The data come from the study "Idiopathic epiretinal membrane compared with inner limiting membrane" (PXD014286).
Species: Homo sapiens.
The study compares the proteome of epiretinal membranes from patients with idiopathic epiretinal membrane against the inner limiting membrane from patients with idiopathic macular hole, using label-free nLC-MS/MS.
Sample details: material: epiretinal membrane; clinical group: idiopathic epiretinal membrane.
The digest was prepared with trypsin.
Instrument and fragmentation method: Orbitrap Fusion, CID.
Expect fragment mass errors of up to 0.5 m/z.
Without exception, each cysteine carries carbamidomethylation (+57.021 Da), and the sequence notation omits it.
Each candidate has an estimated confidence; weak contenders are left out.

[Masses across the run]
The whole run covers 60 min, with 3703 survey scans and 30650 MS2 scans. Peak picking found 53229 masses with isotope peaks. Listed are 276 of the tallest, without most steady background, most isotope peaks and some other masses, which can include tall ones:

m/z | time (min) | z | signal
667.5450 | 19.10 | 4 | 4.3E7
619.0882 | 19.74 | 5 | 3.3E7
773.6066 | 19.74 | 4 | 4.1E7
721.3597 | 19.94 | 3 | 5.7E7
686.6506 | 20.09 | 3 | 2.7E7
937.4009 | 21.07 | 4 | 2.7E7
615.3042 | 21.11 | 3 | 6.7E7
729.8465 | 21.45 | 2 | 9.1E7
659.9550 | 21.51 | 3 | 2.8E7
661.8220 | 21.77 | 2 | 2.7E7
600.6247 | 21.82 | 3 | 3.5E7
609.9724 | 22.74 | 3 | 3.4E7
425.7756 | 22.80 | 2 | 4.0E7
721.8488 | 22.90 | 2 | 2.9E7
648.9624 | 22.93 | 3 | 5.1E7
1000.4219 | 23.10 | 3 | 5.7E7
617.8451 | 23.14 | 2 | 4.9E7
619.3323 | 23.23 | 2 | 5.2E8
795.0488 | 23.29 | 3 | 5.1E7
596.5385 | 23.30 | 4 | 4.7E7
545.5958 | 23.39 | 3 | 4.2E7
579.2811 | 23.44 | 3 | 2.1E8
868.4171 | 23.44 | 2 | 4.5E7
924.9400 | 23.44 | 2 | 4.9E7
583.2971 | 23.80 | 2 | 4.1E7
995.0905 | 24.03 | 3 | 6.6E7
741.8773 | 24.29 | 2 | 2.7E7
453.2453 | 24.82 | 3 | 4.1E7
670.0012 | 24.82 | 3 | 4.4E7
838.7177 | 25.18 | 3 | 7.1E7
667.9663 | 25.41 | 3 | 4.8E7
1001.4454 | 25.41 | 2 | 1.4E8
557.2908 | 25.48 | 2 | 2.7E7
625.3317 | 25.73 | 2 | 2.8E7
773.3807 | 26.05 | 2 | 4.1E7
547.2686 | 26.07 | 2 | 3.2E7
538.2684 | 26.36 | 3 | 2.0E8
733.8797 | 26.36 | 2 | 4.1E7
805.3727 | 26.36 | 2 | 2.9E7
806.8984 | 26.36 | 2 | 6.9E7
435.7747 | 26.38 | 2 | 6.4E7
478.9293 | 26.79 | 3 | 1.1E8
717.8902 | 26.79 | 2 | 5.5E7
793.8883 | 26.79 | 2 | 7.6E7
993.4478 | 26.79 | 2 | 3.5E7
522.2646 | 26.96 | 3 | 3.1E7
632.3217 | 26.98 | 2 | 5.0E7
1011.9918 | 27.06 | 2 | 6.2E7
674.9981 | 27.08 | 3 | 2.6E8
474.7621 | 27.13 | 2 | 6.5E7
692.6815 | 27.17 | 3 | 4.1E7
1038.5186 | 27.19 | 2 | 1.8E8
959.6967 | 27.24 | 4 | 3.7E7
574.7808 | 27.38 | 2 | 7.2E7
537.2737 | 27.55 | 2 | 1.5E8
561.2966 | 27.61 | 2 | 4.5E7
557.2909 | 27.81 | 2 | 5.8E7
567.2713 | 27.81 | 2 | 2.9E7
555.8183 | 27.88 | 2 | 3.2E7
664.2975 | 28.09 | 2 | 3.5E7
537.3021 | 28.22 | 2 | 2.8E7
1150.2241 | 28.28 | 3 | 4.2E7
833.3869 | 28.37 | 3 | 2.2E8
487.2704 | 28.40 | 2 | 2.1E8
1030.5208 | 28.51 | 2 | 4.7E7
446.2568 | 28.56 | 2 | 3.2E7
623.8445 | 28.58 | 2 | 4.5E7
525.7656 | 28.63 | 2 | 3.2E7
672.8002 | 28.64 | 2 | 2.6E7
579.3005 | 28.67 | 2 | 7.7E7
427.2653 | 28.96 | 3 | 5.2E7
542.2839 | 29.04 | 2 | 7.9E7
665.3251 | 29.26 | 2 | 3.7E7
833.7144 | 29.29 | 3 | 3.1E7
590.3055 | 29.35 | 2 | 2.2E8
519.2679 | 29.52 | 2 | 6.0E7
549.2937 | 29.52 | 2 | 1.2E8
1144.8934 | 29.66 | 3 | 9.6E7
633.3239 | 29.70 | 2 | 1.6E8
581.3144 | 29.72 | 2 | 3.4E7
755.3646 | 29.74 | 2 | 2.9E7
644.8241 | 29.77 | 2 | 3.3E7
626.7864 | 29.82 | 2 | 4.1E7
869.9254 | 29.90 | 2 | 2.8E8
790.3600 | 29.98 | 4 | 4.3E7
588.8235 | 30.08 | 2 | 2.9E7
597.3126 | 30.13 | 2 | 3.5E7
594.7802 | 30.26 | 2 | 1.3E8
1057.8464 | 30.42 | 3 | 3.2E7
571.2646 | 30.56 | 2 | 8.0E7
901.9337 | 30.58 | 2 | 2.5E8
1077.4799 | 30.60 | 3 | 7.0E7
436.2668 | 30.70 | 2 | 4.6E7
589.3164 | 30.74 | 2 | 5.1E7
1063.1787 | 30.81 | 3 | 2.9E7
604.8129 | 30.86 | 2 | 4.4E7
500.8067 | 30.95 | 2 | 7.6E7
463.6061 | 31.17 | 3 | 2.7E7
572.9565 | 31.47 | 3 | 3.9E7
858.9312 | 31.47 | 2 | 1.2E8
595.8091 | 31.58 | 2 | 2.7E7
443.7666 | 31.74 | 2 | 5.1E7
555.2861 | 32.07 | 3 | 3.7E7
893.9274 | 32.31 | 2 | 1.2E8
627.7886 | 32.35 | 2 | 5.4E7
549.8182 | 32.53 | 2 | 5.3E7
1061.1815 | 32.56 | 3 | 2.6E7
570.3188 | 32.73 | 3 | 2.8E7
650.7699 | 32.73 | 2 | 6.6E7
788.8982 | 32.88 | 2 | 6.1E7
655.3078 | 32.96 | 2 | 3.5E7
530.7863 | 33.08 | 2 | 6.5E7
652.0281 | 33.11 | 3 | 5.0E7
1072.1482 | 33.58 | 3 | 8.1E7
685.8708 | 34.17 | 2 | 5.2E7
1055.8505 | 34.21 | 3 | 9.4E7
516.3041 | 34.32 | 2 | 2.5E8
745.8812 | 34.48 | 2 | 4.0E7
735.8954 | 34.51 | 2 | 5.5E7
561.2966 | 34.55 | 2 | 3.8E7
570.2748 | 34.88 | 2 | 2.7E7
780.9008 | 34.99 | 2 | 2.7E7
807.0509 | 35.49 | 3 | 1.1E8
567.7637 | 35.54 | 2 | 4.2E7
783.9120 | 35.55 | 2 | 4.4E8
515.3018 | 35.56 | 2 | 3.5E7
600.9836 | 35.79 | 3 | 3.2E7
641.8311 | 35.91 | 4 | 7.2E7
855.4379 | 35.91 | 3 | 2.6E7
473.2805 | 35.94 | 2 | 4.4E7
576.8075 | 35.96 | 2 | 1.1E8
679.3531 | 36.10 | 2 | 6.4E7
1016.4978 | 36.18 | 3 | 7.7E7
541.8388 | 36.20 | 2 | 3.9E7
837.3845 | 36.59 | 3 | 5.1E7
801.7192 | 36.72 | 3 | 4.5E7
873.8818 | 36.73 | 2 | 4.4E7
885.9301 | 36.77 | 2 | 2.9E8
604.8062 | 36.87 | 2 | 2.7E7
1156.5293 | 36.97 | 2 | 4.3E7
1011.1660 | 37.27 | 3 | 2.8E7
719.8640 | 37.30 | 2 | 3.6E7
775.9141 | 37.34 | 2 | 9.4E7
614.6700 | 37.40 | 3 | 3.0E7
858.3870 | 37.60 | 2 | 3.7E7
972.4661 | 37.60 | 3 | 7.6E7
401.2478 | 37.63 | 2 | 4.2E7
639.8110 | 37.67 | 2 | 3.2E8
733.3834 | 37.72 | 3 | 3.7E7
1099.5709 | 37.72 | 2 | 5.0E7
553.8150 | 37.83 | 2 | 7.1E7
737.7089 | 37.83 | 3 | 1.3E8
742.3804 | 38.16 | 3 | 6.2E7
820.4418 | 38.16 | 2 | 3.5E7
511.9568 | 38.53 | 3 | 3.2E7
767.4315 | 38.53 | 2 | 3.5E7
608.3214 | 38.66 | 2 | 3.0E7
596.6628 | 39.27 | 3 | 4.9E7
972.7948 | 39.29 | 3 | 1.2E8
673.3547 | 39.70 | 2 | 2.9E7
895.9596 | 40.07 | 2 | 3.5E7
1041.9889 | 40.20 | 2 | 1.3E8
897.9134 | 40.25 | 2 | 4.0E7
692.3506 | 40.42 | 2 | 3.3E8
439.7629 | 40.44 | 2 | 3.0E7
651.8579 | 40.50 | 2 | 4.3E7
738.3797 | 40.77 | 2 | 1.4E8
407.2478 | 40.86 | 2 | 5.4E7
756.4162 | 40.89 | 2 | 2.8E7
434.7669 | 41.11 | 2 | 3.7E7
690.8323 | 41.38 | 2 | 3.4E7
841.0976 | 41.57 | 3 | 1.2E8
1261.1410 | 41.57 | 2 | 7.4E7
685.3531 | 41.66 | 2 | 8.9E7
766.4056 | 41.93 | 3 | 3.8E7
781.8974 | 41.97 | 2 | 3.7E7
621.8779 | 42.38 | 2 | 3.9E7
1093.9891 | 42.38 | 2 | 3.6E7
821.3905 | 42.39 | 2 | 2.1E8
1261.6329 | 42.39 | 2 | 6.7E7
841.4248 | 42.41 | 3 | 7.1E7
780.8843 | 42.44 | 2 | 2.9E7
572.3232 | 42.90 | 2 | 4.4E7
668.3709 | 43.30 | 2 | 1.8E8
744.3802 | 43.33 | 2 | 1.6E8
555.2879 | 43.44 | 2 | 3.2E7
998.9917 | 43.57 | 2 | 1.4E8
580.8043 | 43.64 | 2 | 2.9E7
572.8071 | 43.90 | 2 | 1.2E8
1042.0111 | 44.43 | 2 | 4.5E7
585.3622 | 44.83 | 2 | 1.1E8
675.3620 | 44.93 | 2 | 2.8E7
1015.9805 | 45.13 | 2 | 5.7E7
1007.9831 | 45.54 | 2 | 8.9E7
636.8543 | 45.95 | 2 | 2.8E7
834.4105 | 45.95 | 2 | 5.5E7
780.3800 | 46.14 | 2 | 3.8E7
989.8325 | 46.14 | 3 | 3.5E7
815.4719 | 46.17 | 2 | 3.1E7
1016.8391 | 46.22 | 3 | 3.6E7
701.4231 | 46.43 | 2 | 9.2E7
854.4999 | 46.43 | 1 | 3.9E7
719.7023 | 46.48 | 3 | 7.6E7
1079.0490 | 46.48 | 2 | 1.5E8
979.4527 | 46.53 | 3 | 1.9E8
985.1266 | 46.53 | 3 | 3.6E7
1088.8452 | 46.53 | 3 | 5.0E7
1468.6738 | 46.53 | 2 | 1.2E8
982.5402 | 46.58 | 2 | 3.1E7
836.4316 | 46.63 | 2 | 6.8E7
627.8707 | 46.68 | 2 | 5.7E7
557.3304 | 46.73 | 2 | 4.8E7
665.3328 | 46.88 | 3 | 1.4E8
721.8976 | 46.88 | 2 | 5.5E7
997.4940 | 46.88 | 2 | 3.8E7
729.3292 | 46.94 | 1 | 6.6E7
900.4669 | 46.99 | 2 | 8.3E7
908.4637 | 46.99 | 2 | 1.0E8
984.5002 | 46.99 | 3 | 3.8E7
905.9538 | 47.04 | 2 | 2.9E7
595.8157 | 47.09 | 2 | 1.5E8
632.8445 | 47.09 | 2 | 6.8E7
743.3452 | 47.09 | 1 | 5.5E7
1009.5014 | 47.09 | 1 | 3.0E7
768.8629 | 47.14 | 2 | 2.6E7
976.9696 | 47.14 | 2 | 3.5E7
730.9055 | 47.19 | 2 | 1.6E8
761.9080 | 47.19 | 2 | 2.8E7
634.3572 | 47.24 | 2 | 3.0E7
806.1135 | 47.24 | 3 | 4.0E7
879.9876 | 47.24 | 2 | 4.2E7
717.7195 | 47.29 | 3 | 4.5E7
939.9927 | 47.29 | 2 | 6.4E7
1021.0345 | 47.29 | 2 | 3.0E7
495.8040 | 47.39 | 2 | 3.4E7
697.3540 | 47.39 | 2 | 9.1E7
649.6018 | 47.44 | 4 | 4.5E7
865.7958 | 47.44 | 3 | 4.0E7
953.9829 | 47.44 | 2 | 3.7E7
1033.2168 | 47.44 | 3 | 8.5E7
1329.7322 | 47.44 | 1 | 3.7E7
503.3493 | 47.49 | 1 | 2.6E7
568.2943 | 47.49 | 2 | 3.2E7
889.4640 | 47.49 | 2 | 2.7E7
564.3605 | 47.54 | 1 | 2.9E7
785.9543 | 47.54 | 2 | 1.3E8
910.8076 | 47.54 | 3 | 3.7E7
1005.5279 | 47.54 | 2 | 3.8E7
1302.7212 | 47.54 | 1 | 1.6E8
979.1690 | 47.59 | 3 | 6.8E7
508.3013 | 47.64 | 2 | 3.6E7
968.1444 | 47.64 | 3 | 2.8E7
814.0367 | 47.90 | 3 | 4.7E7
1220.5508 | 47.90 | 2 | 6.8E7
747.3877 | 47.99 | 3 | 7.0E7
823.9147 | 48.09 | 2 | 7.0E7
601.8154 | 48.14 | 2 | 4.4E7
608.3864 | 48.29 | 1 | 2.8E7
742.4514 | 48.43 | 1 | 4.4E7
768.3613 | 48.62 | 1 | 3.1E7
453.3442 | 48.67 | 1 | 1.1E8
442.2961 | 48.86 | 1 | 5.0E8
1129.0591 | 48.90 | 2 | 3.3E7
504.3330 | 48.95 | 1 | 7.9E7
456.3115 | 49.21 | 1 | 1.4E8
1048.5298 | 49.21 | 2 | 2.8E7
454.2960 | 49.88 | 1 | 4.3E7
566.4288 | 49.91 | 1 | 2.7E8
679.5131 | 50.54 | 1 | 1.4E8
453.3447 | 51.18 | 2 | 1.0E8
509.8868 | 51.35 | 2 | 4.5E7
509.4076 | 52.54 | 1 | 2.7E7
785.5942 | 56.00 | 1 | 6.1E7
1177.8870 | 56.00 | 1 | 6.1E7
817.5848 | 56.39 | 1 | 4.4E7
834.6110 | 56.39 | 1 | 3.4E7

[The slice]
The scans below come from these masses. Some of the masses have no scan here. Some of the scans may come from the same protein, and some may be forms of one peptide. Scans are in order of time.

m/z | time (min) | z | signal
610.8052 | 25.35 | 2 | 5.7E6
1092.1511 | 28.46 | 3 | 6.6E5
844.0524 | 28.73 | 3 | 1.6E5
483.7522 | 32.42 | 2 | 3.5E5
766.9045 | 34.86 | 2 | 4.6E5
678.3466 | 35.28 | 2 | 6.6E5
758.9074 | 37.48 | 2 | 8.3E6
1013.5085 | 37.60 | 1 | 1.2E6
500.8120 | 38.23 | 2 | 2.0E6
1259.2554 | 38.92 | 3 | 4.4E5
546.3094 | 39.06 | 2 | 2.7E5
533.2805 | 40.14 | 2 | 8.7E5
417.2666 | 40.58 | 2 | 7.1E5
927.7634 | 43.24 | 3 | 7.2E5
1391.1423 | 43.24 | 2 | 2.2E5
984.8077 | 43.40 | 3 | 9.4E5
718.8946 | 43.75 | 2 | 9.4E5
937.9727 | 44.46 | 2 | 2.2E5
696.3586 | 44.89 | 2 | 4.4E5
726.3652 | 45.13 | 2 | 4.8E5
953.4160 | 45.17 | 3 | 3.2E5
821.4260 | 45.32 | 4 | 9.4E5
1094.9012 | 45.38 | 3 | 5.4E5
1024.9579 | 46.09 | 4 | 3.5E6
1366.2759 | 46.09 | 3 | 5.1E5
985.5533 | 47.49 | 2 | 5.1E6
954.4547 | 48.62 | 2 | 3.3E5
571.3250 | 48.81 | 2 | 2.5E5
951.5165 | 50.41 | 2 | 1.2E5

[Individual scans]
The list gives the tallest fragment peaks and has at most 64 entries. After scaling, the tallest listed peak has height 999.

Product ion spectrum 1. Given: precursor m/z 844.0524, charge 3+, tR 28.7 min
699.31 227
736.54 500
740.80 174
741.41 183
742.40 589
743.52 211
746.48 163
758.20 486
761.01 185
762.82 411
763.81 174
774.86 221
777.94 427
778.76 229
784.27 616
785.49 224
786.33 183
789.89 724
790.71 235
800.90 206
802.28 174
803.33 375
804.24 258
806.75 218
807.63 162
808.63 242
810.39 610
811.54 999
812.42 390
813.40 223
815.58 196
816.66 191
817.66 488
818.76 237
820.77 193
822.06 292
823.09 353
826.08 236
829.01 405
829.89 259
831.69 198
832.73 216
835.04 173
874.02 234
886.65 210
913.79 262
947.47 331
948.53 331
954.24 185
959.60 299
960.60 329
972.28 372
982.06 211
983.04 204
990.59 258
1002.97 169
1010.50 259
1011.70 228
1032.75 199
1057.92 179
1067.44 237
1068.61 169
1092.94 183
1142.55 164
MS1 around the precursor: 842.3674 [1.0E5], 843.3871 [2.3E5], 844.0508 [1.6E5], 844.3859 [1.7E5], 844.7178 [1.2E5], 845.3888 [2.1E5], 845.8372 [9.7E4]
Peak assignments: {"y(7)": 784.27, "y(9) +PE": 1010.50, "y(10) +G": 1067.44, "y(22) 2+": 1142.55, "b(15) 2+": 761.01, "b(17) 2+ +PE": 874.02, "b(19) 2+ +PV": 972.28, "y(10) 13C": 1068.61}
First choice: MDGLEEAHGM[+15.9949]SAAM[+15.9949]GPEPVVQSVR (moderate); M[+15.9949]DGLEEAHGMSAAM[+15.9949]GPEPVVQSVR (very weak); M[+15.9949]DGLEEAHGM[+15.9949]SAAMGPEPVVQSVR (very weak)

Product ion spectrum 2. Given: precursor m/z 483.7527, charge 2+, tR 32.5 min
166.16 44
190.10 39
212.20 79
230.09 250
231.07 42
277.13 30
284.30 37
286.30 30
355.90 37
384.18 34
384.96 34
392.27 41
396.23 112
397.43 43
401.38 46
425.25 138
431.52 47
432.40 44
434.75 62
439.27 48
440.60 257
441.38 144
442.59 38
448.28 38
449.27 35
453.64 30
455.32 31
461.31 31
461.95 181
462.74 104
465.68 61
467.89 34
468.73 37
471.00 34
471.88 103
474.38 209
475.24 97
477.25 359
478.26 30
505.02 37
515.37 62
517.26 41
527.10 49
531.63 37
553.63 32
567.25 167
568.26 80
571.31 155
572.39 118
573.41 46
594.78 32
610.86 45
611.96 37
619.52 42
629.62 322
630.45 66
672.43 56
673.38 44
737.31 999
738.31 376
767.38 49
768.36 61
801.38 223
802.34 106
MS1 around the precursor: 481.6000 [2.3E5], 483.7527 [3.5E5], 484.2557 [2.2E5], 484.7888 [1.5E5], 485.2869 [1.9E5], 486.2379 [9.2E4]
Peak assignments: {"y(1) +F": 166.16, "y(3) +TE": 396.23, "y(4) +M": 527.10, "y(6) +PL": 737.31, "b(2) +TK": 230.09, "b(5) +PLM": 571.31, "b(6) +T": 672.43, "b(7) +E": 801.38, "y(2)-H2O": 277.13, "b(2)-H2O": 212.20, "y(6) 13C": 738.31, "b(7) 13C": 802.34}
First choice: TKPLMTEF (strong)

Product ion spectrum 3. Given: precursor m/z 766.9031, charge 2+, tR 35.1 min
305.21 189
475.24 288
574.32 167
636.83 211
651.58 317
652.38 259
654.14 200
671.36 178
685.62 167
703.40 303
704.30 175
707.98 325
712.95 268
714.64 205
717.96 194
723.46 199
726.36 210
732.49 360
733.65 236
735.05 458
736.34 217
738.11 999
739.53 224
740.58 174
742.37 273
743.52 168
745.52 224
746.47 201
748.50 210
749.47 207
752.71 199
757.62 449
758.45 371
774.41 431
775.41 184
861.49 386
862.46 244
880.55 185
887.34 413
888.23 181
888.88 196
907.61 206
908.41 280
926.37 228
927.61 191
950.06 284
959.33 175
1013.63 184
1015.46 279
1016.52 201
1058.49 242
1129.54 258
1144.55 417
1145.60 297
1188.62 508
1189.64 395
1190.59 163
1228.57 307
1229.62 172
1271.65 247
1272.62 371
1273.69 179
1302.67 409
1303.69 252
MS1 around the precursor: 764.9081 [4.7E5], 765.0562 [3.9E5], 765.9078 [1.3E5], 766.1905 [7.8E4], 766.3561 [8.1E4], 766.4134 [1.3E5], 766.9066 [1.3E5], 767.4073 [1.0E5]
Peak assignments: {"y(3) +SAK": 305.21, "y(5) +AV": 475.24, "y(6) +V": 574.32, "y(7) +E": 703.40, "y(8) +A": 774.41, "y(9) +L": 887.34, "y(10) +Q": 1015.46, "y(11) +E": 1144.55, "y(12) +Q": 1272.62, "y(12) 2+": 636.83, "b(8)": 959.33, "b(9) +V": 1058.49, "b(10) +A": 1129.54, "b(11) +V": 1228.57, "b(6)-NH3": 742.37, "precursor-H2O 2+": 757.62, "y(7) 13C": 704.30, "b(6)-NH3 13C": 743.52, "y(8) 13C": 775.41, "y(9) 13C": 888.23, "y(10) 13C": 1016.52, "y(11) 13C": 1145.60, "b(11) 13C": 1229.62, "y(12) 13C": 1273.69}
First choice: M[+15.9949]LQEQLAEVAVSAK (very strong)

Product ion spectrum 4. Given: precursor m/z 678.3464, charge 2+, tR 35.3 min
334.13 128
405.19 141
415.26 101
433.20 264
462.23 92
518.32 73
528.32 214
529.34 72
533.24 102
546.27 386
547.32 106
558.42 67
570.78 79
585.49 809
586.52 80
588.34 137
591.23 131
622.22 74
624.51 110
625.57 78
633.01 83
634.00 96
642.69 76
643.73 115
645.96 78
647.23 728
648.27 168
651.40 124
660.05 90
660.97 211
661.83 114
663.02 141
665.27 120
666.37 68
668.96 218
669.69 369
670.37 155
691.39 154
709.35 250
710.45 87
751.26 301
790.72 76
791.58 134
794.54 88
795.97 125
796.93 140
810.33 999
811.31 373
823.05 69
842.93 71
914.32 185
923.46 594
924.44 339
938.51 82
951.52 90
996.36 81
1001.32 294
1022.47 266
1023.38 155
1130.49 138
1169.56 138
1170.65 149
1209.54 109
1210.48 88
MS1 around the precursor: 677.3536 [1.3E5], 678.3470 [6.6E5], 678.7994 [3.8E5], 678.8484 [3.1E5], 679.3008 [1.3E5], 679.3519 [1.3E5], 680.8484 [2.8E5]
Peak assignments: {"y(3) +EEK": 405.19, "y(4) +Q": 533.24, "y(5) +N": 647.23, "y(6) +Y": 810.33, "y(7) +L": 923.46, "y(7) 2+": 462.23, "y(8) +V": 1022.47, "y(9) +F": 1169.56, "y(9) 2+": 585.49, "b(3) +SVF": 334.13, "b(4) +V": 433.20, "b(5) +L": 546.27, "b(6) +Y": 709.35, "b(8) +NQ": 951.52, "b(10) +EE": 1209.54, "b(4)-H2O": 415.26, "b(5)-H2O": 528.32, "b(6)-H2O": 691.39, "a(5)": 518.32, "precursor-H2O 2+": 669.69, "b(5)-H2O 13C": 529.34, "b(5) 13C": 547.32, "y(5) 13C": 648.27, "b(6) 13C": 710.45, "y(6) 13C": 811.31, "y(7) 13C": 924.44, "y(8) 13C": 1023.38, "b(10) 13C": 1210.48}
First choice: SVFVLYNQEEK (very strong)

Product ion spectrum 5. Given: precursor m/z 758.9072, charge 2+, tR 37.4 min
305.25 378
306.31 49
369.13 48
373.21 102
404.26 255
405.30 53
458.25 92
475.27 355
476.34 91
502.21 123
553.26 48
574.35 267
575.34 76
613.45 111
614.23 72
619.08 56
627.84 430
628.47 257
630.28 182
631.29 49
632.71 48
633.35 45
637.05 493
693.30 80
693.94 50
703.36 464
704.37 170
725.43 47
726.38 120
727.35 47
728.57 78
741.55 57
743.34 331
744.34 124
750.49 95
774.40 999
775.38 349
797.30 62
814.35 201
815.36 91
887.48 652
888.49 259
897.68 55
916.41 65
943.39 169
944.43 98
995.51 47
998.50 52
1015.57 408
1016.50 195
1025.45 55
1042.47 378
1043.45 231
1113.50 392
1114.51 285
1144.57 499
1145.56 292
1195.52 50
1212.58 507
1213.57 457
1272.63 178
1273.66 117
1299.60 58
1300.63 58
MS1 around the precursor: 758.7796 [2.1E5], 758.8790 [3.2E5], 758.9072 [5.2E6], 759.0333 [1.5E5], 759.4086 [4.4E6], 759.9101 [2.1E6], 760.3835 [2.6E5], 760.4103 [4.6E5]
Relative to scan 3, the neutral mass is about 15.99 Da lighter. Shared peaks include that scan's y(6), y(7), y(8), y(9), y(10), y(11), y(12) and y(12) 2+. Moved by the same mass: that scan's b(8) to 943.39, b(9) to 1042.47, b(10) to 1113.50, b(11) to 1212.58.
Peak assignments: {"y(3) +SAK": 305.25, "y(4) +V": 404.26, "y(5) +A": 475.27, "y(6) +V": 574.35, "y(7) +E": 703.36, "y(8) +A": 774.40, "y(9) +L": 887.48, "y(10) +Q": 1015.57, "y(11) +E": 1144.57, "y(12) +Q": 1272.63, "y(12) 2+": 637.05, "y(13) 2+ +L": 693.30, "b(3) +MLQ": 373.21, "b(4) +E": 502.21, "b(5) +Q": 630.28, "b(6) +L": 743.34, "b(7) +A": 814.35, "b(8) +E": 943.39, "b(9) +V": 1042.47, "b(10) +A": 1113.50, "b(11) +V": 1212.58, "b(12) +S": 1299.60, "y(5)-NH3": 458.25, "y(10)-NH3": 998.50, "b(6)-H2O": 725.43, "b(6)-NH3": 726.38, "b(7)-NH3": 797.30, "b(9)-NH3": 1025.45, "b(11)-NH3": 1195.52, "y(4) 13C": 405.30, "y(5) 13C": 476.34, "y(6) 13C": 575.34, "b(5) 13C": 631.29, "y(7) 13C": 704.37, "b(6)-NH3 13C": 727.35, "b(6) 13C": 744.34, "y(8) 13C": 775.38, "b(7) 13C": 815.36, "y(9) 13C": 888.49, "b(8) 13C": 944.43, "y(10) 13C": 1016.50, "b(9) 13C": 1043.45, "b(10) 13C": 1114.51, "y(11) 13C": 1145.56, "b(11) 13C": 1213.57, "y(12) 13C": 1273.66, "b(12) 13C": 1300.63}
First choice: MLQEQLAEVAVSAK (very strong)

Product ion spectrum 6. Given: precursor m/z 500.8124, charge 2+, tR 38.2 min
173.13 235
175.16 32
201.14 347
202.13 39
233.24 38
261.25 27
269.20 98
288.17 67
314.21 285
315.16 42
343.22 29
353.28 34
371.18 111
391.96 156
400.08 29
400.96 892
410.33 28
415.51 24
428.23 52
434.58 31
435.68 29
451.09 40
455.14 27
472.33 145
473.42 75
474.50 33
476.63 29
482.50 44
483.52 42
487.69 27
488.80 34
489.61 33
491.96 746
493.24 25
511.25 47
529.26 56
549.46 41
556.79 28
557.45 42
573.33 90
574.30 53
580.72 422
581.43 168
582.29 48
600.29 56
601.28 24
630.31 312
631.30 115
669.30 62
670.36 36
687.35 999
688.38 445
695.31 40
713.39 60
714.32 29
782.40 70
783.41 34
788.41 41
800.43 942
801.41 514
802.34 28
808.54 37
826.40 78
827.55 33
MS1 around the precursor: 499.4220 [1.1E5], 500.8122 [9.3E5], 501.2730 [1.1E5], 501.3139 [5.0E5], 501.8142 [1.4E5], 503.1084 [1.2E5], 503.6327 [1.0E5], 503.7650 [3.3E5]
Peak assignments: {"y(1) +R": 175.16, "y(2) +L": 288.17, "y(4) +AL": 472.33, "y(5) +T": 573.33, "y(6) +G": 630.31, "y(7) +G": 687.35, "y(8) +L": 800.43, "y(8) 2+": 400.96, "b(2) +SL": 201.14, "b(3) +L": 314.21, "b(4) +G": 371.18, "b(5) +G": 428.23, "b(6) +T": 529.26, "b(7) +A": 600.29, "b(8) +L": 713.39, "b(9) +L": 826.40, "y(8)-H2O": 782.40, "y(8)-H2O 2+": 391.96, "b(6)-H2O": 511.25, "b(8)-H2O": 695.31, "b(9)-H2O": 808.54, "a(2)": 173.13, "a(4)": 343.22, "precursor-H2O 2+": 491.96, "b(7) 13C": 601.28, "y(6) 13C": 631.30, "y(7) 13C": 688.38, "b(8) 13C": 714.32, "y(8) 13C": 801.41, "b(9) 13C": 827.55}
First choice: SLLGGTALLR (very strong)

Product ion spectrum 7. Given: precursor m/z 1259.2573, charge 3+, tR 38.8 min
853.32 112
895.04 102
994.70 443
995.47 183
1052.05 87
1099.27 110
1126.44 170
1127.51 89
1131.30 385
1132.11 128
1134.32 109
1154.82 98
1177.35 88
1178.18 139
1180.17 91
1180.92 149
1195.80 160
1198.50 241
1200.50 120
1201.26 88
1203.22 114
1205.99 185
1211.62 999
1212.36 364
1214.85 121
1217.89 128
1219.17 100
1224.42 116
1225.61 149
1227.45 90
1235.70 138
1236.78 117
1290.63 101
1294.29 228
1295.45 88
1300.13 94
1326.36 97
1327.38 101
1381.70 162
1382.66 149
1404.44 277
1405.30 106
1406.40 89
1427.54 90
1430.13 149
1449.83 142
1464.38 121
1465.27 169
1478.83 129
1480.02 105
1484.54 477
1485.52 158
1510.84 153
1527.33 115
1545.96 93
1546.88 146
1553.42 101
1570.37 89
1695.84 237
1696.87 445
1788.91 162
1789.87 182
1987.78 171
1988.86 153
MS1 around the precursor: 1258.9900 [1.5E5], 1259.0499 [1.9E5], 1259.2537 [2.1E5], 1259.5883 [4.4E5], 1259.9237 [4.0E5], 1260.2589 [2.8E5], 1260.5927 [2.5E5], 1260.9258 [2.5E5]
Peak assignments: {"y(9)": 853.32, "y(11) +CL": 1126.44, "y(14) +P[+15.9949]AA": 1381.70, "y(19)": 1987.78, "y(19) 2+": 994.70, "y(24) 2+": 1205.99, "y(28) 2+": 1404.44, "y(34) 2+": 1695.84, "y(34) 3+": 1131.30, "y(35) 3+ +A": 1154.82, "y(37) 3+ +P[+15.9949]G": 1211.62, "b(20)": 1788.91, "b(20) 2+": 895.04, "b(25) 2+": 1198.50, "y(15) or y(30) 2+": 1510.84, "y(11) 13C": 1127.51, "y(14) 13C": 1382.66, "b(20) 13C": 1789.87, "y(19) 13C": 1988.86}
First choice: GSP[+15.9949]GAP[+15.9949]GEAGRP[+15.9949]GLP[+15.9949]GPVGLP[+15.9949]GFCEP[+15.9949]AACLGASAYASAR (very weak)

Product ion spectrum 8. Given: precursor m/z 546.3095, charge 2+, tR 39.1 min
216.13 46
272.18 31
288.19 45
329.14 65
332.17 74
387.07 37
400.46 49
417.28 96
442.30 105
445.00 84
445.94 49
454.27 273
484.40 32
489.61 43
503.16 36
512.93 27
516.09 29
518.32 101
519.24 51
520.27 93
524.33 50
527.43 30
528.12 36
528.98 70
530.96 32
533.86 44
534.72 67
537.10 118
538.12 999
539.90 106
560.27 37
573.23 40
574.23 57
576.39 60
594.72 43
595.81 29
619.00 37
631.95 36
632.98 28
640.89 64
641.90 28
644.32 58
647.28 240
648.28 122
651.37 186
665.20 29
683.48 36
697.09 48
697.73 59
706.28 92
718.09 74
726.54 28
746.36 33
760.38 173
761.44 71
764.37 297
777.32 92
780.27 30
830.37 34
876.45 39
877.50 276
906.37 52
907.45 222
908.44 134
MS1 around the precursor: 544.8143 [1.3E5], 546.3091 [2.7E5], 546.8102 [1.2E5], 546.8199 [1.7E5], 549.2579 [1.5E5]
Peak assignments: {"y(2) +LR": 288.19, "y(3) +E": 417.28, "y(4) +T": 518.32, "y(5) +E": 647.28, "y(6) +I": 760.38, "y(7) +F": 907.45, "y(7) 2+": 454.27, "b(3) +LAF": 332.17, "b(5) +IE": 574.23, "precursor-H2O 2+": 537.10, "precursor-NH3 2+": 538.12, "y(5) 13C": 648.28, "y(6) 13C": 761.44, "y(7) 13C": 908.44}
First choice: LAFIETELR (very strong)

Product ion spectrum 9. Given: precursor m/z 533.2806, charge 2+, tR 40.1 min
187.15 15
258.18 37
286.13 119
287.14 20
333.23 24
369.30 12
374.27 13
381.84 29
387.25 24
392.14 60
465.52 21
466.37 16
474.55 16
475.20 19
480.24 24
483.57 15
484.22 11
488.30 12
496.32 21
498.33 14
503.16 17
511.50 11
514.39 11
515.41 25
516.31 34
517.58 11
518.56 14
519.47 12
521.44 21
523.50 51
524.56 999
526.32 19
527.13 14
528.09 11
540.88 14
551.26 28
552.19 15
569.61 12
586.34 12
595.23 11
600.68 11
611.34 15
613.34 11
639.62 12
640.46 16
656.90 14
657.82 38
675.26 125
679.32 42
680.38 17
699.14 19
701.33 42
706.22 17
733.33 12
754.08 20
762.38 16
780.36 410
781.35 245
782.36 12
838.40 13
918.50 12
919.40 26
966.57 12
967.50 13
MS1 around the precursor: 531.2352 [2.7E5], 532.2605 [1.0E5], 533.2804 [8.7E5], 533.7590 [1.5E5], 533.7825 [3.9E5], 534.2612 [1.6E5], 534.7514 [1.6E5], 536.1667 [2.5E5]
Peak assignments: {"y(2) +WK": 333.23, "y(3) +F": 480.24, "y(4) +A": 551.26, "y(5) +Q": 679.32, "y(6) +T": 780.36, "b(2) +VW": 286.13, "b(3) +T": 387.25, "b(4) +Q": 515.41, "b(7) +AFW": 919.40, "y(6)-H2O 2+": 381.84, "a(2)": 258.18, "precursor-H2O 2+": 524.56, "y(5) 13C": 680.38, "y(6) 13C": 781.35}
First choice: VWTQAFWK (very strong)

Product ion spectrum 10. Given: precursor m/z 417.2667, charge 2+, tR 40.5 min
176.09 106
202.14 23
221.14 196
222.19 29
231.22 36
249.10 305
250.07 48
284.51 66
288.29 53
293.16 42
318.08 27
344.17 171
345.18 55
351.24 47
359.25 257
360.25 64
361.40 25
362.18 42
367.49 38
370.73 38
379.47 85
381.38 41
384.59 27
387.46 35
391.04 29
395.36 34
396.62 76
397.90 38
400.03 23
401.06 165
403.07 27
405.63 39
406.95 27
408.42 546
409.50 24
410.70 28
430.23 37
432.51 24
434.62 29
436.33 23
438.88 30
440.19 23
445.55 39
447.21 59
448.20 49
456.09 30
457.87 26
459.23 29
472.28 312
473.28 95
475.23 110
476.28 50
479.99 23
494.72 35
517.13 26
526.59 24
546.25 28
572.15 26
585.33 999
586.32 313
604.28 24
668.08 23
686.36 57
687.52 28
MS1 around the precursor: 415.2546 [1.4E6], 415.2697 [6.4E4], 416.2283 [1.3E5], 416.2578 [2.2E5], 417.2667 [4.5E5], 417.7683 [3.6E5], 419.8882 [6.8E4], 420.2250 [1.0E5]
Peak assignments: {"y(3) +ALR": 359.25, "y(4) +I": 472.28, "y(5) +L": 585.33, "y(6) +T": 686.36, "b(2) +FT": 249.10, "b(3) +L": 362.18, "b(4) +I": 475.23, "b(5) +A": 546.25, "b(3)-H2O": 344.17, "a(2)": 221.14, "precursor-H2O 2+": 408.42, "y(3) 13C": 360.25, "y(4) 13C": 473.28, "y(5) 13C": 586.32, "y(6) 13C": 687.52}
First choice: FTLIALR (very strong)

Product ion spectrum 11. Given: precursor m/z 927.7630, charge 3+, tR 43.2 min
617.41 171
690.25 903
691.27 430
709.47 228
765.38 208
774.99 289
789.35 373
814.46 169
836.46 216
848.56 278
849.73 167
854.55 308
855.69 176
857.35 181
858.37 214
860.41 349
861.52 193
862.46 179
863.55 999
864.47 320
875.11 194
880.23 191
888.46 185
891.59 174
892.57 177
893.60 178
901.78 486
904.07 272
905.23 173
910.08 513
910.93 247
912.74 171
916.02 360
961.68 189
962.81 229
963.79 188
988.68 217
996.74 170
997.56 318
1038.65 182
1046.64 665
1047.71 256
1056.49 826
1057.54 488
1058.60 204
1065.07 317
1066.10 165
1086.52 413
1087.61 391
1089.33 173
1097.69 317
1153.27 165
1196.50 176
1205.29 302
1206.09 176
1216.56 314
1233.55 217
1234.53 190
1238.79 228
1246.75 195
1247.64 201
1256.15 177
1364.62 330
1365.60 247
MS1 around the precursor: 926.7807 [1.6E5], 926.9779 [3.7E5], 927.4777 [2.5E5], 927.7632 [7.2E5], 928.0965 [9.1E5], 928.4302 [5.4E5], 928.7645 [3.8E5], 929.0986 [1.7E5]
Peak assignments: {"y(6)": 690.25, "y(7) +V": 789.35, "y(8) +A": 860.41, "y(10) +PV": 1056.49, "y(11) +C": 1216.56, "y(13) 2+ +SN": 709.47, "y(14) 2+ +M": 774.99, "y(15) 2+ +F": 848.56, "y(16) 2+ +Q": 912.74, "y(17) 2+ +T": 962.81, "b(7)": 857.35, "b(9) +TQ": 1086.52, "b(10) +F": 1233.55, "b(11) +M": 1364.62, "b(14) 2+ +SNC": 863.55, "b(16) 2+ +PV": 961.68, "b(18) 2+ +AV": 1046.64, "b(21) 2+ +TES": 1205.29, "b(14)-H2O 2+": 854.55, "y(6) 13C": 691.27, "y(8) 13C": 861.52, "y(10) 13C": 1057.54, "b(10) 13C": 1234.53, "b(11) 13C": 1365.60}
First choice: QIIDEEETQFMSNCPVAVTESTPR (strong)

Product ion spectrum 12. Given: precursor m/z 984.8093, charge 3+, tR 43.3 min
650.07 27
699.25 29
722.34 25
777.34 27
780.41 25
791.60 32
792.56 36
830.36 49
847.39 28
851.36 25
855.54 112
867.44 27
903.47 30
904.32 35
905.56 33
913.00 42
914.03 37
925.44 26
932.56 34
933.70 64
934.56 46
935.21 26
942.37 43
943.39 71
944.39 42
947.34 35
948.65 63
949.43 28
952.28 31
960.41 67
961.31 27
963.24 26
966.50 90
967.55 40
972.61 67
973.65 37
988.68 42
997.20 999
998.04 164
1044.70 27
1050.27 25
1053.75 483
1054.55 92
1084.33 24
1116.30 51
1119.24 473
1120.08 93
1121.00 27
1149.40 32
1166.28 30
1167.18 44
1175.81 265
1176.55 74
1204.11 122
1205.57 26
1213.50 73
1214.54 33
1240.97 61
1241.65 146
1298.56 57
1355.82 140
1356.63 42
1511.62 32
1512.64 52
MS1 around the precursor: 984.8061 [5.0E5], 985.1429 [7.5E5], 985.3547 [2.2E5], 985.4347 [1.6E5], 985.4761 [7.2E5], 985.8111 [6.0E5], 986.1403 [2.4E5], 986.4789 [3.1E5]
Peak assignments: {"y(6)": 722.34, "y(11)": 1213.50, "y(14) 2+ +PQD": 777.34, "y(15) 2+ +R": 855.54, "y(17) 2+ +SV": 948.65, "y(18) 2+ +P": 997.20, "y(19) 2+ +L": 1053.75, "y(20) 2+ +M": 1119.24, "y(21) 2+ +L": 1175.81, "y(24) 2+ +NN[+0.9840]M": 1355.82, "b(7)": 847.39, "b(8) +L": 960.41, "y(8)-H2O": 966.50, "b(7)-NH3": 830.36, "b(8)-NH3": 943.39, "b(8)-NH3 13C": 944.39, "b(8) 13C": 961.31, "y(8)-H2O 13C": 967.55, "y(11) 13C": 1214.54}
First choice: LENN[+0.9840]MLMLPSVRPQDAGTYVCTATNR (moderate); LEN[+0.9840]NMLMLPSVRPQDAGTYVCTATNR (very weak)

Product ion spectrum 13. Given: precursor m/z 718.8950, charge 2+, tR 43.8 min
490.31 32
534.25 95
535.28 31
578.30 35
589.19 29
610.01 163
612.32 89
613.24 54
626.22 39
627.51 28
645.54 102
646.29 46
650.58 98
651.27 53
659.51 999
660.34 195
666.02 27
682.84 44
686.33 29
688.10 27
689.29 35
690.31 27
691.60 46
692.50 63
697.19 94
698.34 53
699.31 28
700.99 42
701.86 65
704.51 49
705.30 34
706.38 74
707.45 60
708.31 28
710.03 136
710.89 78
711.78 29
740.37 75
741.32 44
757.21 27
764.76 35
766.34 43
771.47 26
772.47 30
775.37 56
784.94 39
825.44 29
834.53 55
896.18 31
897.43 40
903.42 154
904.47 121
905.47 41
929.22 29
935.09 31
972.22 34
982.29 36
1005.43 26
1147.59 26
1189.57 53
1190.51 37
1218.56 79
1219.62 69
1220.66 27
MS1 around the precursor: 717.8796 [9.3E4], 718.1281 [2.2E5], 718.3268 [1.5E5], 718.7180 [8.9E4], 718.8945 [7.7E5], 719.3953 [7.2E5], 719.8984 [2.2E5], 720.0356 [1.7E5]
Peak assignments: {"y(5)": 534.25, "y(6) +Y": 697.19, "y(7) +Q": 825.44, "b(6)": 612.32, "b(7) +Q": 740.37, "b(8) +Y": 903.42, "b(10) +PF": 1147.59, "b(11) +A": 1218.56, "b(11) 2+": 610.01, "b(12) 2+ +V": 659.51, "precursor-H2O 2+": 710.03, "y(5) 13C": 535.28, "y(6) 13C": 698.34, "b(7) 13C": 741.32}
First choice: KALEGLQYPFAVT (very strong)

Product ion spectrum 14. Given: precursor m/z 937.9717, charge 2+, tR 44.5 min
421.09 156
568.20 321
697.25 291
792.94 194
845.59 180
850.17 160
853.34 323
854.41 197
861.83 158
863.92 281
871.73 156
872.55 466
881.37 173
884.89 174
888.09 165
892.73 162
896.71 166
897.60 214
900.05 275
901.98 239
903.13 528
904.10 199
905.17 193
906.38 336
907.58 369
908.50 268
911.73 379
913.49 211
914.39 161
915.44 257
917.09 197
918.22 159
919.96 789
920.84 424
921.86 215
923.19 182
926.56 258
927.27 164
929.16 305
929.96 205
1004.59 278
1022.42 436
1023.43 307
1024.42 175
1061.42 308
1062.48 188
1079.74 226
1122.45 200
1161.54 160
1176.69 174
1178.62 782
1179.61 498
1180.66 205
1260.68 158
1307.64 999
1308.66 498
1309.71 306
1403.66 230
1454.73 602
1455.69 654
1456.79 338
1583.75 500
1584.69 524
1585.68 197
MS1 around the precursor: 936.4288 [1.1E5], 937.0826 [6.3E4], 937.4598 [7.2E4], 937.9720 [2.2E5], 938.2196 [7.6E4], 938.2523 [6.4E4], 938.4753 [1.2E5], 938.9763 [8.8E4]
Peak assignments: {"y(3) +ECL": 421.09, "y(4) +F": 568.20, "y(5) +E": 697.25, "y(9)": 1061.42, "b(12)": 1178.62, "b(13) +E": 1307.64, "b(14) +F": 1454.73, "b(15) +E": 1583.75, "b(16) 2+ +C": 872.55, "b(12)-NH3": 1161.54, "precursor-H2O 2+": 929.16, "b(12) 13C": 1179.61, "b(13) 13C": 1308.66, "b(14) 13C": 1455.69, "b(15) 13C": 1584.69}
First choice: TSVQTVVVGHAVEFECL (very strong)

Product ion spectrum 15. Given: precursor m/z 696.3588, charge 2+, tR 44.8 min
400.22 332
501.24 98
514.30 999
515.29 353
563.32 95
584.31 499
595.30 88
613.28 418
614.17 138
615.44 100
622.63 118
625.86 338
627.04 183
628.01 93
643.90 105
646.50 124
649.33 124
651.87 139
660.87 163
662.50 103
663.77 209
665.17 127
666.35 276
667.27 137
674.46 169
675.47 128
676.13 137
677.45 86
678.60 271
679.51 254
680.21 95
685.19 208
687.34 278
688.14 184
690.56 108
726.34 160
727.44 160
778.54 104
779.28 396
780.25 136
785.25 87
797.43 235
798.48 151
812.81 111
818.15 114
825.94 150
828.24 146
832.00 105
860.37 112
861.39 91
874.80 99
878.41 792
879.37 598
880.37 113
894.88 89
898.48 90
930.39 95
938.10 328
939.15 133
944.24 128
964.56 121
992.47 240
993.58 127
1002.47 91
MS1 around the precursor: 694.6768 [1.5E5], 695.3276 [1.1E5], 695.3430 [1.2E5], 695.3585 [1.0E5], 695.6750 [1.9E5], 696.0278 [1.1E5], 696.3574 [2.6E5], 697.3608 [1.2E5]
Peak assignments: {"y(3) +PQR": 400.22, "y(4) +N": 514.30, "y(5) +V": 613.28, "y(6) +L": 726.34, "y(7) +A": 797.43, "b(6)": 666.35, "b(7) +L": 779.28, "b(8) +V": 878.41, "b(9) +N": 992.47, "b(8)-H2O": 860.37, "b(5) or y(5)-H2O": 595.30, "precursor-H2O 2+": 687.34, "y(4) 13C": 515.29, "y(5) 13C": 614.17, "b(6) 13C": 667.27, "b(7) 13C": 780.25, "y(7) 13C": 798.48, "b(9) 13C": 993.58}
First choice: DFQGFALVNPQR (very strong)

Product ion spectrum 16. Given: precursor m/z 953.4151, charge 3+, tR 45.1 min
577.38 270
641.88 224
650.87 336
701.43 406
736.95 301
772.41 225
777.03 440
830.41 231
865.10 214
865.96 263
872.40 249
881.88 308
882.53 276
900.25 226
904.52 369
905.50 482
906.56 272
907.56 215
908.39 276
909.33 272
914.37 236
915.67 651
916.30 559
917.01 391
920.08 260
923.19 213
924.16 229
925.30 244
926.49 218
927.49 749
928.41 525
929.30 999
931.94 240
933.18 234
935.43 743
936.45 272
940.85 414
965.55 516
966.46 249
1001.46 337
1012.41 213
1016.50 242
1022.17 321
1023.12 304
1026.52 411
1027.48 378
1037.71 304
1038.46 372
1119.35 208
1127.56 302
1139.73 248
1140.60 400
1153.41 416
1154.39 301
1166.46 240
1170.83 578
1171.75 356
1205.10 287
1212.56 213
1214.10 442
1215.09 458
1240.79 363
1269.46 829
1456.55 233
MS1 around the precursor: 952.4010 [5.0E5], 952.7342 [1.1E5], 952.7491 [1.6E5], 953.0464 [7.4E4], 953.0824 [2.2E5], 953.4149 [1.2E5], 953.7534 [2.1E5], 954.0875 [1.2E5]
Peak assignments: {"y(10)": 1153.41, "y(10) 2+": 577.38, "y(11) 2+ +F": 650.87, "y(14) 2+ +GAD": 772.41, "y(17) 2+ +TAD": 915.67, "y(18) 2+ +V": 965.55, "y(19) 2+ +I": 1022.17, "y(22) 2+ +PEA": 1170.83, "y(23) 2+ +S": 1214.10, "b(9)": 927.49, "b(10) +V": 1026.52, "b(11) +T": 1127.56, "b(22) 2+": 1119.35, "b(9) 13C": 928.41, "y(10) 13C": 1154.39}
First choice: GVCISPEAIVTADGADFPM[+15.9949]DSSNGNCR picked at isotope +2 (weak); GVCISPEAIVTADGADFP[+15.9949]MDSSNGNCR picked at isotope +2 (very weak)

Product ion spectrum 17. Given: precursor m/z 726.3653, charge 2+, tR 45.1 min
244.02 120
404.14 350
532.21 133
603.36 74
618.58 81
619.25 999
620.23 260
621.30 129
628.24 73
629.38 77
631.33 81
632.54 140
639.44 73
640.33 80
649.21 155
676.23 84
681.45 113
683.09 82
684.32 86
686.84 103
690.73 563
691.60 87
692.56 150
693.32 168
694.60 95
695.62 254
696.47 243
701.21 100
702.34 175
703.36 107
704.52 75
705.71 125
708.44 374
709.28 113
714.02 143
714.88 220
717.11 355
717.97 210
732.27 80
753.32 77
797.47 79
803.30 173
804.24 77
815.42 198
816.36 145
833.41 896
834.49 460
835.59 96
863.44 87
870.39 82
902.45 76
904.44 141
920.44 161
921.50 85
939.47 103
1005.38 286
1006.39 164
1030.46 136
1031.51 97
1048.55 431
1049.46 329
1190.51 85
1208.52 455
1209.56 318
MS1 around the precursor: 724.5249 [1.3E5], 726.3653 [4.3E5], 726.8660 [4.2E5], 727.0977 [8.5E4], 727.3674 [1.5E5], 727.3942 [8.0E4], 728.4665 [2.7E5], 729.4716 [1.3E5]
Peak assignments: {"y(2) +PQ": 244.02, "y(3) +C": 404.14, "y(4) +Q": 532.21, "y(5) +S": 619.25, "y(6) +L": 732.27, "y(7) +A": 803.30, "y(8) +T": 904.44, "y(9) +T": 1005.38, "b(6)": 649.21, "b(8) +AL": 833.41, "b(9) +S": 920.44, "b(10) +Q": 1048.55, "b(11) +C": 1208.52, "b(6)-H2O": 631.33, "b(7)-H2O": 702.34, "b(8)-H2O": 815.42, "b(9)-H2O": 902.45, "b(10)-H2O": 1030.46, "b(11)-H2O": 1190.51, "precursor-H2O 2+": 717.11, "y(5) 13C": 620.23, "y(7) 13C": 804.24, "b(8) 13C": 834.49, "b(9) 13C": 921.50, "y(9) 13C": 1006.39, "b(10) 13C": 1049.46, "b(11) 13C": 1209.56}
First choice: LYGITTALSQCPQ (very strong)

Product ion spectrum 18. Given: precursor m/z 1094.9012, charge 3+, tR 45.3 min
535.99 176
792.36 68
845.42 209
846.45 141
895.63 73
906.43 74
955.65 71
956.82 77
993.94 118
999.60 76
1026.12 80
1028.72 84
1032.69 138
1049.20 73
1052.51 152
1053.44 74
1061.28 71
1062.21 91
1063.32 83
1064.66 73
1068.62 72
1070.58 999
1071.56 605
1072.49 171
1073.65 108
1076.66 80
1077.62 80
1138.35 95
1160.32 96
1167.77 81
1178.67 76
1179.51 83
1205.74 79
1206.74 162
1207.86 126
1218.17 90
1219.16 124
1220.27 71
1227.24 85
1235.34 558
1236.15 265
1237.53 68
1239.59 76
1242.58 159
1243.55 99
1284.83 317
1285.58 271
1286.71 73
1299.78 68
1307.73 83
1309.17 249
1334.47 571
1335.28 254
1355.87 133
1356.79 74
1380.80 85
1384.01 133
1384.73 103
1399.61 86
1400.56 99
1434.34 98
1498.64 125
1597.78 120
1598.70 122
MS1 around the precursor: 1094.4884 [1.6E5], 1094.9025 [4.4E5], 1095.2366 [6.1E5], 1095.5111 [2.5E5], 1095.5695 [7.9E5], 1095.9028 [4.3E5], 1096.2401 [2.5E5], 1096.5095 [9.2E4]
Peak assignments: {"y(7)": 845.42, "y(9) +PK": 1070.58, "y(9) 2+": 535.99, "y(11) +GD": 1242.58, "y(12) +L": 1355.87, "y(20) 2+": 1138.35, "y(21) 2+ +H": 1206.74, "y(22) 2+ +G": 1235.34, "y(23) 2+ +V": 1284.83, "y(24) 2+ +V": 1334.47, "y(25) 2+ +V": 1384.01, "y(26) 2+ +T": 1434.34, "y(26) 3+": 956.82, "y(27) 2+ +Q": 1498.64, "b(12)": 1178.67, "b(13) +E": 1307.73, "b(15) 2+ +FE": 792.36, "y(7) 13C": 846.45, "y(9) 13C": 1071.56, "y(11) 13C": 1243.55, "y(12) 13C": 1356.79}
First choice: TSVQTVVVGHAVEFECLALGDPKPQVTWSK (very strong)

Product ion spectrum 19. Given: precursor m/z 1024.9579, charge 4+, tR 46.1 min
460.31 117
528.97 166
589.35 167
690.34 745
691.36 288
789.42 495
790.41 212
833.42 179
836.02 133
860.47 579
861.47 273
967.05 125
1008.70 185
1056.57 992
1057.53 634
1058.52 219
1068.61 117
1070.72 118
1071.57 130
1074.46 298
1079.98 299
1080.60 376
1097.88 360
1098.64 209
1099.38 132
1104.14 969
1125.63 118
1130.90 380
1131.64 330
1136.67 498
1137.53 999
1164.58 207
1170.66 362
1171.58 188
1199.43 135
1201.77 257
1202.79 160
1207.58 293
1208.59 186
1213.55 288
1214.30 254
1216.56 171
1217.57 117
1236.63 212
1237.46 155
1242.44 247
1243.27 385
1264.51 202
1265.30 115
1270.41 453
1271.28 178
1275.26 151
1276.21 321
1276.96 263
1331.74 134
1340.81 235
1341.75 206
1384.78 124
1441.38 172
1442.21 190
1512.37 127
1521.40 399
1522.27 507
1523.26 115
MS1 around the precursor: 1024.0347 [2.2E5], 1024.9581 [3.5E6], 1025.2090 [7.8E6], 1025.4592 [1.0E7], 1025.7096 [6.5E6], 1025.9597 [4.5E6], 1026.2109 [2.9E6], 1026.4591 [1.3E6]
Compared with scan 11, this peptide measures about 1315.54 Da heavier. The peaks in common include that scan's y(6), y(7), y(8), y(10) and y(11). Shifted by that mass, divided by the ion's charge: scan 11's b(14) 2+ to 1521.40 (b(26) 2+ here).
Peak assignments: {"y(4)": 460.31, "y(5) +E": 589.35, "y(6) +T": 690.34, "y(7) +V": 789.42, "y(8) +A": 860.47, "y(10) +PV": 1056.57, "y(10) 2+": 528.97, "y(11) +C": 1216.56, "y(22) 2+": 1270.41, "b(10)": 1068.61, "b(15) 2+": 836.02, "b(21) 2+": 1201.77, "b(22) 2+ +F": 1275.26, "b(23) 2+ +M": 1340.81, "b(25) 2+ +SN": 1441.38, "b(26) 2+ +C": 1521.40, "b(28) 3+ +PV": 1079.98, "b(30) 3+ +AV": 1136.67, "b(33) 3+ +TES": 1242.44, "b(34) 3+ +T": 1276.21, "b(23)-H2O 2+": 1331.74, "b(26)-H2O 2+": 1512.37, "b(20) 2+ or y(30) 3+": 1137.53, "y(6) 13C": 691.36, "y(7) 13C": 790.41, "y(8) 13C": 861.47, "y(10) 13C": 1057.53, "y(11) 13C": 1217.57}
First choice: EGDKEEDHAGTFQIIDEEETQFMSNCPVAVTESTPR (strong)

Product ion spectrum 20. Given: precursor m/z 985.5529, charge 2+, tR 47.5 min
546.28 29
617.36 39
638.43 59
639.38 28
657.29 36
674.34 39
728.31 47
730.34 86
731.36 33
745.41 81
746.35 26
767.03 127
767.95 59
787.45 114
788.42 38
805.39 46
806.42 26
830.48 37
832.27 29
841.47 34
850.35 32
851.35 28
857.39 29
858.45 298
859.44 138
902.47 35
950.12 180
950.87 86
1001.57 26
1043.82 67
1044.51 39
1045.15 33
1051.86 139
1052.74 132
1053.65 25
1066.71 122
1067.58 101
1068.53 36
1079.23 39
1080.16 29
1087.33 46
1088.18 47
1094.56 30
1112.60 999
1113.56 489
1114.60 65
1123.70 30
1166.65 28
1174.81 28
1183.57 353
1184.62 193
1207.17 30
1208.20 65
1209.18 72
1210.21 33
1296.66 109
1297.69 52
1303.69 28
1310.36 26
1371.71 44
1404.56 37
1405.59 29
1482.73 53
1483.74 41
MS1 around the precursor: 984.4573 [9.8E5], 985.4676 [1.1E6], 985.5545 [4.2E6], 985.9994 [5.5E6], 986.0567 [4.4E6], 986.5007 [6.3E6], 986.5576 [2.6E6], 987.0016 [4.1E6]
Peak assignments: {"y(11)": 1112.60, "y(12) +A": 1183.57, "y(13) +I": 1296.66, "y(14) +W": 1482.73, "b(5)": 674.34, "b(6) +I": 787.45, "b(7) +A": 858.45, "b(10) +PPA": 1123.70, "y(11)-H2O": 1094.56, "y(12)-NH3": 1166.65, "b(5)-NH3": 657.29, "b(7)-NH3": 841.47, "b(6) 13C": 788.42, "b(7) 13C": 859.44, "y(11) 13C": 1113.56, "y(12) 13C": 1184.62, "y(13) 13C": 1297.69, "y(14) 13C": 1483.74}
First choice: IQVFWIAPPAGTGCVILK (strong)

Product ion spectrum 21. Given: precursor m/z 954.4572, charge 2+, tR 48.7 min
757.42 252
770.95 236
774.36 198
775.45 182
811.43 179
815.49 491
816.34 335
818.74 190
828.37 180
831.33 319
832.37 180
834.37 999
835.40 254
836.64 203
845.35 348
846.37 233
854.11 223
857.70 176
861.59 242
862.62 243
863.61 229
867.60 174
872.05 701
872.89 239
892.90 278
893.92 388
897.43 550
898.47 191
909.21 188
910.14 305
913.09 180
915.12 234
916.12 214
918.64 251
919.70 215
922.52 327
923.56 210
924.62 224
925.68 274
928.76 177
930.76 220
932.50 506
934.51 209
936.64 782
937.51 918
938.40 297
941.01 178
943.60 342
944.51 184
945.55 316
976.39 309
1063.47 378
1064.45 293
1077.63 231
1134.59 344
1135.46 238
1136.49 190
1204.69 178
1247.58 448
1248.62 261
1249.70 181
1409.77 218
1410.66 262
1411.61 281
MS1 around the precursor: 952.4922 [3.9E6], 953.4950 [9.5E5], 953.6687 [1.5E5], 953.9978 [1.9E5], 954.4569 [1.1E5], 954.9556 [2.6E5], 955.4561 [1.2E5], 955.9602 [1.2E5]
Peak assignments: {"y(9)": 976.39, "y(10) +S": 1063.47, "y(12) +LA": 1247.58, "b(8)": 845.35, "b(9) +S": 932.50, "b(7)-NH3": 757.42, "b(8)-NH3": 828.37, "y(7) or b(7)": 774.36, "y(11) or b(11)": 1134.59, "precursor-H2O 2+": 945.55, "b(8) 13C": 846.37, "y(10) 13C": 1064.45, "y(12) 13C": 1248.62}
First choice: NTFQAVLASSDSSSYAIF (moderate)

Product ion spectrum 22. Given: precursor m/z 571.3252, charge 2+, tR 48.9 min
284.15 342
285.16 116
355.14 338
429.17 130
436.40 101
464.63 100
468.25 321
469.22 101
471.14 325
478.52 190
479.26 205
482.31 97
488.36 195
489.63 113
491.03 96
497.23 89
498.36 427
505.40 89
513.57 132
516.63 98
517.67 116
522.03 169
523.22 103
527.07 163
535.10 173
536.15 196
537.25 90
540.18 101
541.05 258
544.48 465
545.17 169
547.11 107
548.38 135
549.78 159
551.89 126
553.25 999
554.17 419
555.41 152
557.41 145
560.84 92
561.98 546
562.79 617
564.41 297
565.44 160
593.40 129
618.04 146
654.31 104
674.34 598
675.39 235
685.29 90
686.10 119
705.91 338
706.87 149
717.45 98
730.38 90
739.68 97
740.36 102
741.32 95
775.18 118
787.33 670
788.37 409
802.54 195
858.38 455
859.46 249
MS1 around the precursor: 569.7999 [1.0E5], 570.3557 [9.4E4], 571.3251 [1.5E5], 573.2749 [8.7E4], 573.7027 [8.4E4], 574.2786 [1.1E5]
Peak assignments: {"y(3) +PPA": 284.15, "y(4) +A": 355.14, "y(5) +I": 468.25, "y(6) +W": 654.31, "b(4)": 488.36, "b(5) +W": 674.34, "b(6) +I": 787.33, "b(7) +A": 858.38, "b(4)-NH3": 471.14, "precursor-H2O 2+": 561.98, "y(5) 13C": 469.22, "b(5) 13C": 675.39, "b(6) 13C": 788.37, "b(7) 13C": 859.46}
First choice: IQVFWIAPPA (weak)

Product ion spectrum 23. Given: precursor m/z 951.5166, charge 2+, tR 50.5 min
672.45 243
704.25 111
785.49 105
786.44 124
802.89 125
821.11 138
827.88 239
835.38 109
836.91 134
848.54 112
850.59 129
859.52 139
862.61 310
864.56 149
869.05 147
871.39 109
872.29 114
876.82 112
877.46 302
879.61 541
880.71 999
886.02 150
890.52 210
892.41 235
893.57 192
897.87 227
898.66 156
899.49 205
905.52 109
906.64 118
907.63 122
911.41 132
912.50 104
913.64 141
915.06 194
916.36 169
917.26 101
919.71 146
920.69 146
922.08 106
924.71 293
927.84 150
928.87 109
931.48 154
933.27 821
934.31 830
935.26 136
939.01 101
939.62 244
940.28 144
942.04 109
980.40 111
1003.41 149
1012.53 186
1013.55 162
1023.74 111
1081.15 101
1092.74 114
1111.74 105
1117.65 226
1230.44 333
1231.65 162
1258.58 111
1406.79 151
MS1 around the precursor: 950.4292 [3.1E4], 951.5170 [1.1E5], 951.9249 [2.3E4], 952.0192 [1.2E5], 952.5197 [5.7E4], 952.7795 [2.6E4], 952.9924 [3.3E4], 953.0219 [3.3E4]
Peak assignments: {"y(7)": 672.45, "y(8) +L": 785.49, "y(9) +N": 899.49, "y(10) +L": 1012.53, "y(11) +V": 1111.74, "y(12) +F": 1258.58, "b(9)": 890.52, "b(10) +L": 1003.41, "b(11) +N": 1117.65, "b(12) +L": 1230.44}
First choice: VDDGVASFVLNLPSGVTVL (strong)

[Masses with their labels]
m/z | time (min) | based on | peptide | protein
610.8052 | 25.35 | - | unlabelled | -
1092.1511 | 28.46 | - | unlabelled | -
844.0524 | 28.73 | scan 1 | MDGLEEAHGM[+15.9949]SAAM[+15.9949]GPEPVVQSVR (site uncertain) | ITIH5
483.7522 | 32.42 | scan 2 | TKPLMTEF | ITIH5
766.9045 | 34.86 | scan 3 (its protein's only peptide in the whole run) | M[+15.9949]LQEQLAEVAVSAK | COL9A2 (rests on one peptide)
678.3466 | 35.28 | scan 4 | SVFVLYNQEEK | NID1
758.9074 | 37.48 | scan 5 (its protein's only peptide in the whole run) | MLQEQLAEVAVSAK | COL9A2 (rests on one peptide)
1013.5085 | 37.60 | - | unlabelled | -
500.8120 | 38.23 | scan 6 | SLLGGTALLR | LRIT1
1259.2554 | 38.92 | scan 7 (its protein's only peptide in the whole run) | GSP[+15.9949]GAP[+15.9949]GEAGRP[+15.9949]GLP[+15.9949]GPVGLP[+15.9949]GFCEP[+15.9949]AACLGASAYASAR (only a guess) | COL9A2, if the peptide is right (rests on one peptide)
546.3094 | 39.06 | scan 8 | LAFIETELR | LRIT1
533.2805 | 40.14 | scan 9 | VWTQAFWK | AQP4
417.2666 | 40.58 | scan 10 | FTLIALR | SPON1
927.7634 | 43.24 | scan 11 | QIIDEEETQFMSNCPVAVTESTPR | SPON1
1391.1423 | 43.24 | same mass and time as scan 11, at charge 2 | QIIDEEETQFMSNCPVAVTESTPR | SPON1
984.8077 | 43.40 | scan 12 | LENN[+0.9840]MLMLPSVRPQDAGTYVCTATNR (site uncertain) | HSPG2
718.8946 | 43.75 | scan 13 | KALEGLQYPFAVT | NID1
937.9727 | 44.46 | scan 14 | TSVQTVVVGHAVEFECL | HSPG2
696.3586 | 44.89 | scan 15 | DFQGFALVNPQR | HSPG2
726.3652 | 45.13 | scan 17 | LYGITTALSQCPQ | NID1
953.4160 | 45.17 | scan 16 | GVCISPEAIVTADGADFPM[+15.9949]DSSNGNCR picked at isotope +2 (site uncertain) | FRZB
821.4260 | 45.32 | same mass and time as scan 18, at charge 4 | TSVQTVVVGHAVEFECLALGDPKPQVTWSK | HSPG2
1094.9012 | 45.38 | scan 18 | TSVQTVVVGHAVEFECLALGDPKPQVTWSK | HSPG2
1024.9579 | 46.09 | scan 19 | EGDKEEDHAGTFQIIDEEETQFMSNCPVAVTESTPR | SPON1
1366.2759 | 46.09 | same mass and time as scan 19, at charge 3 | EGDKEEDHAGTFQIIDEEETQFMSNCPVAVTESTPR | SPON1
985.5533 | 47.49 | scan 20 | IQVFWIAPPAGTGCVILK | SPON1
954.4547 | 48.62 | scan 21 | NTFQAVLASSDSSSYAIF (uncertain) | NID1, if the peptide is right
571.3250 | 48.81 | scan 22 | IQVFWIAPPA (only a guess) | SPON1, if the peptide is right
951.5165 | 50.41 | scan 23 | VDDGVASFVLNLPSGVTVL | C5

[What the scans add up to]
- Scans 1 and 2: 2 peptides of Inter-alpha-trypsin inhibitor heavy chain H5 (ITIH5, Q86UX2). These scans cover residues 47-54 and 630-653 of its 942 residues.
- Scans 4, 13 and 17: 3 peptides of Nidogen-1 (NID1, P14543). These scans cover residues 637-647, 1145-1157 and 1195-1207 of its 1247 residues. Scan 21 may belong here too.
- Scans 6 and 8: 2 peptides of Leucine-rich repeat, immunoglobulin-like domain and transmembrane domain-containing protein 1 (LRIT1, Q9P2V4). These scans cover residues 223-231 and 265-274 of its 623 residues.
- Scans 10, 11, 19 and 20: 4 peptides of Spondin-1 (SPON1, Q9HCB6). These scans cover residues 93-99, 103-138 and 143-160 of its 807 residues. Scan 22 may belong here too.
- Scans 12, 14, 15 and 18: 4 peptides of Basement membrane-specific heparan sulfate proteoglycan core protein (HSPG2, P98160). These scans cover residues 1352-1363, 3495-3524 and 3621-3646 of its 4391 residues.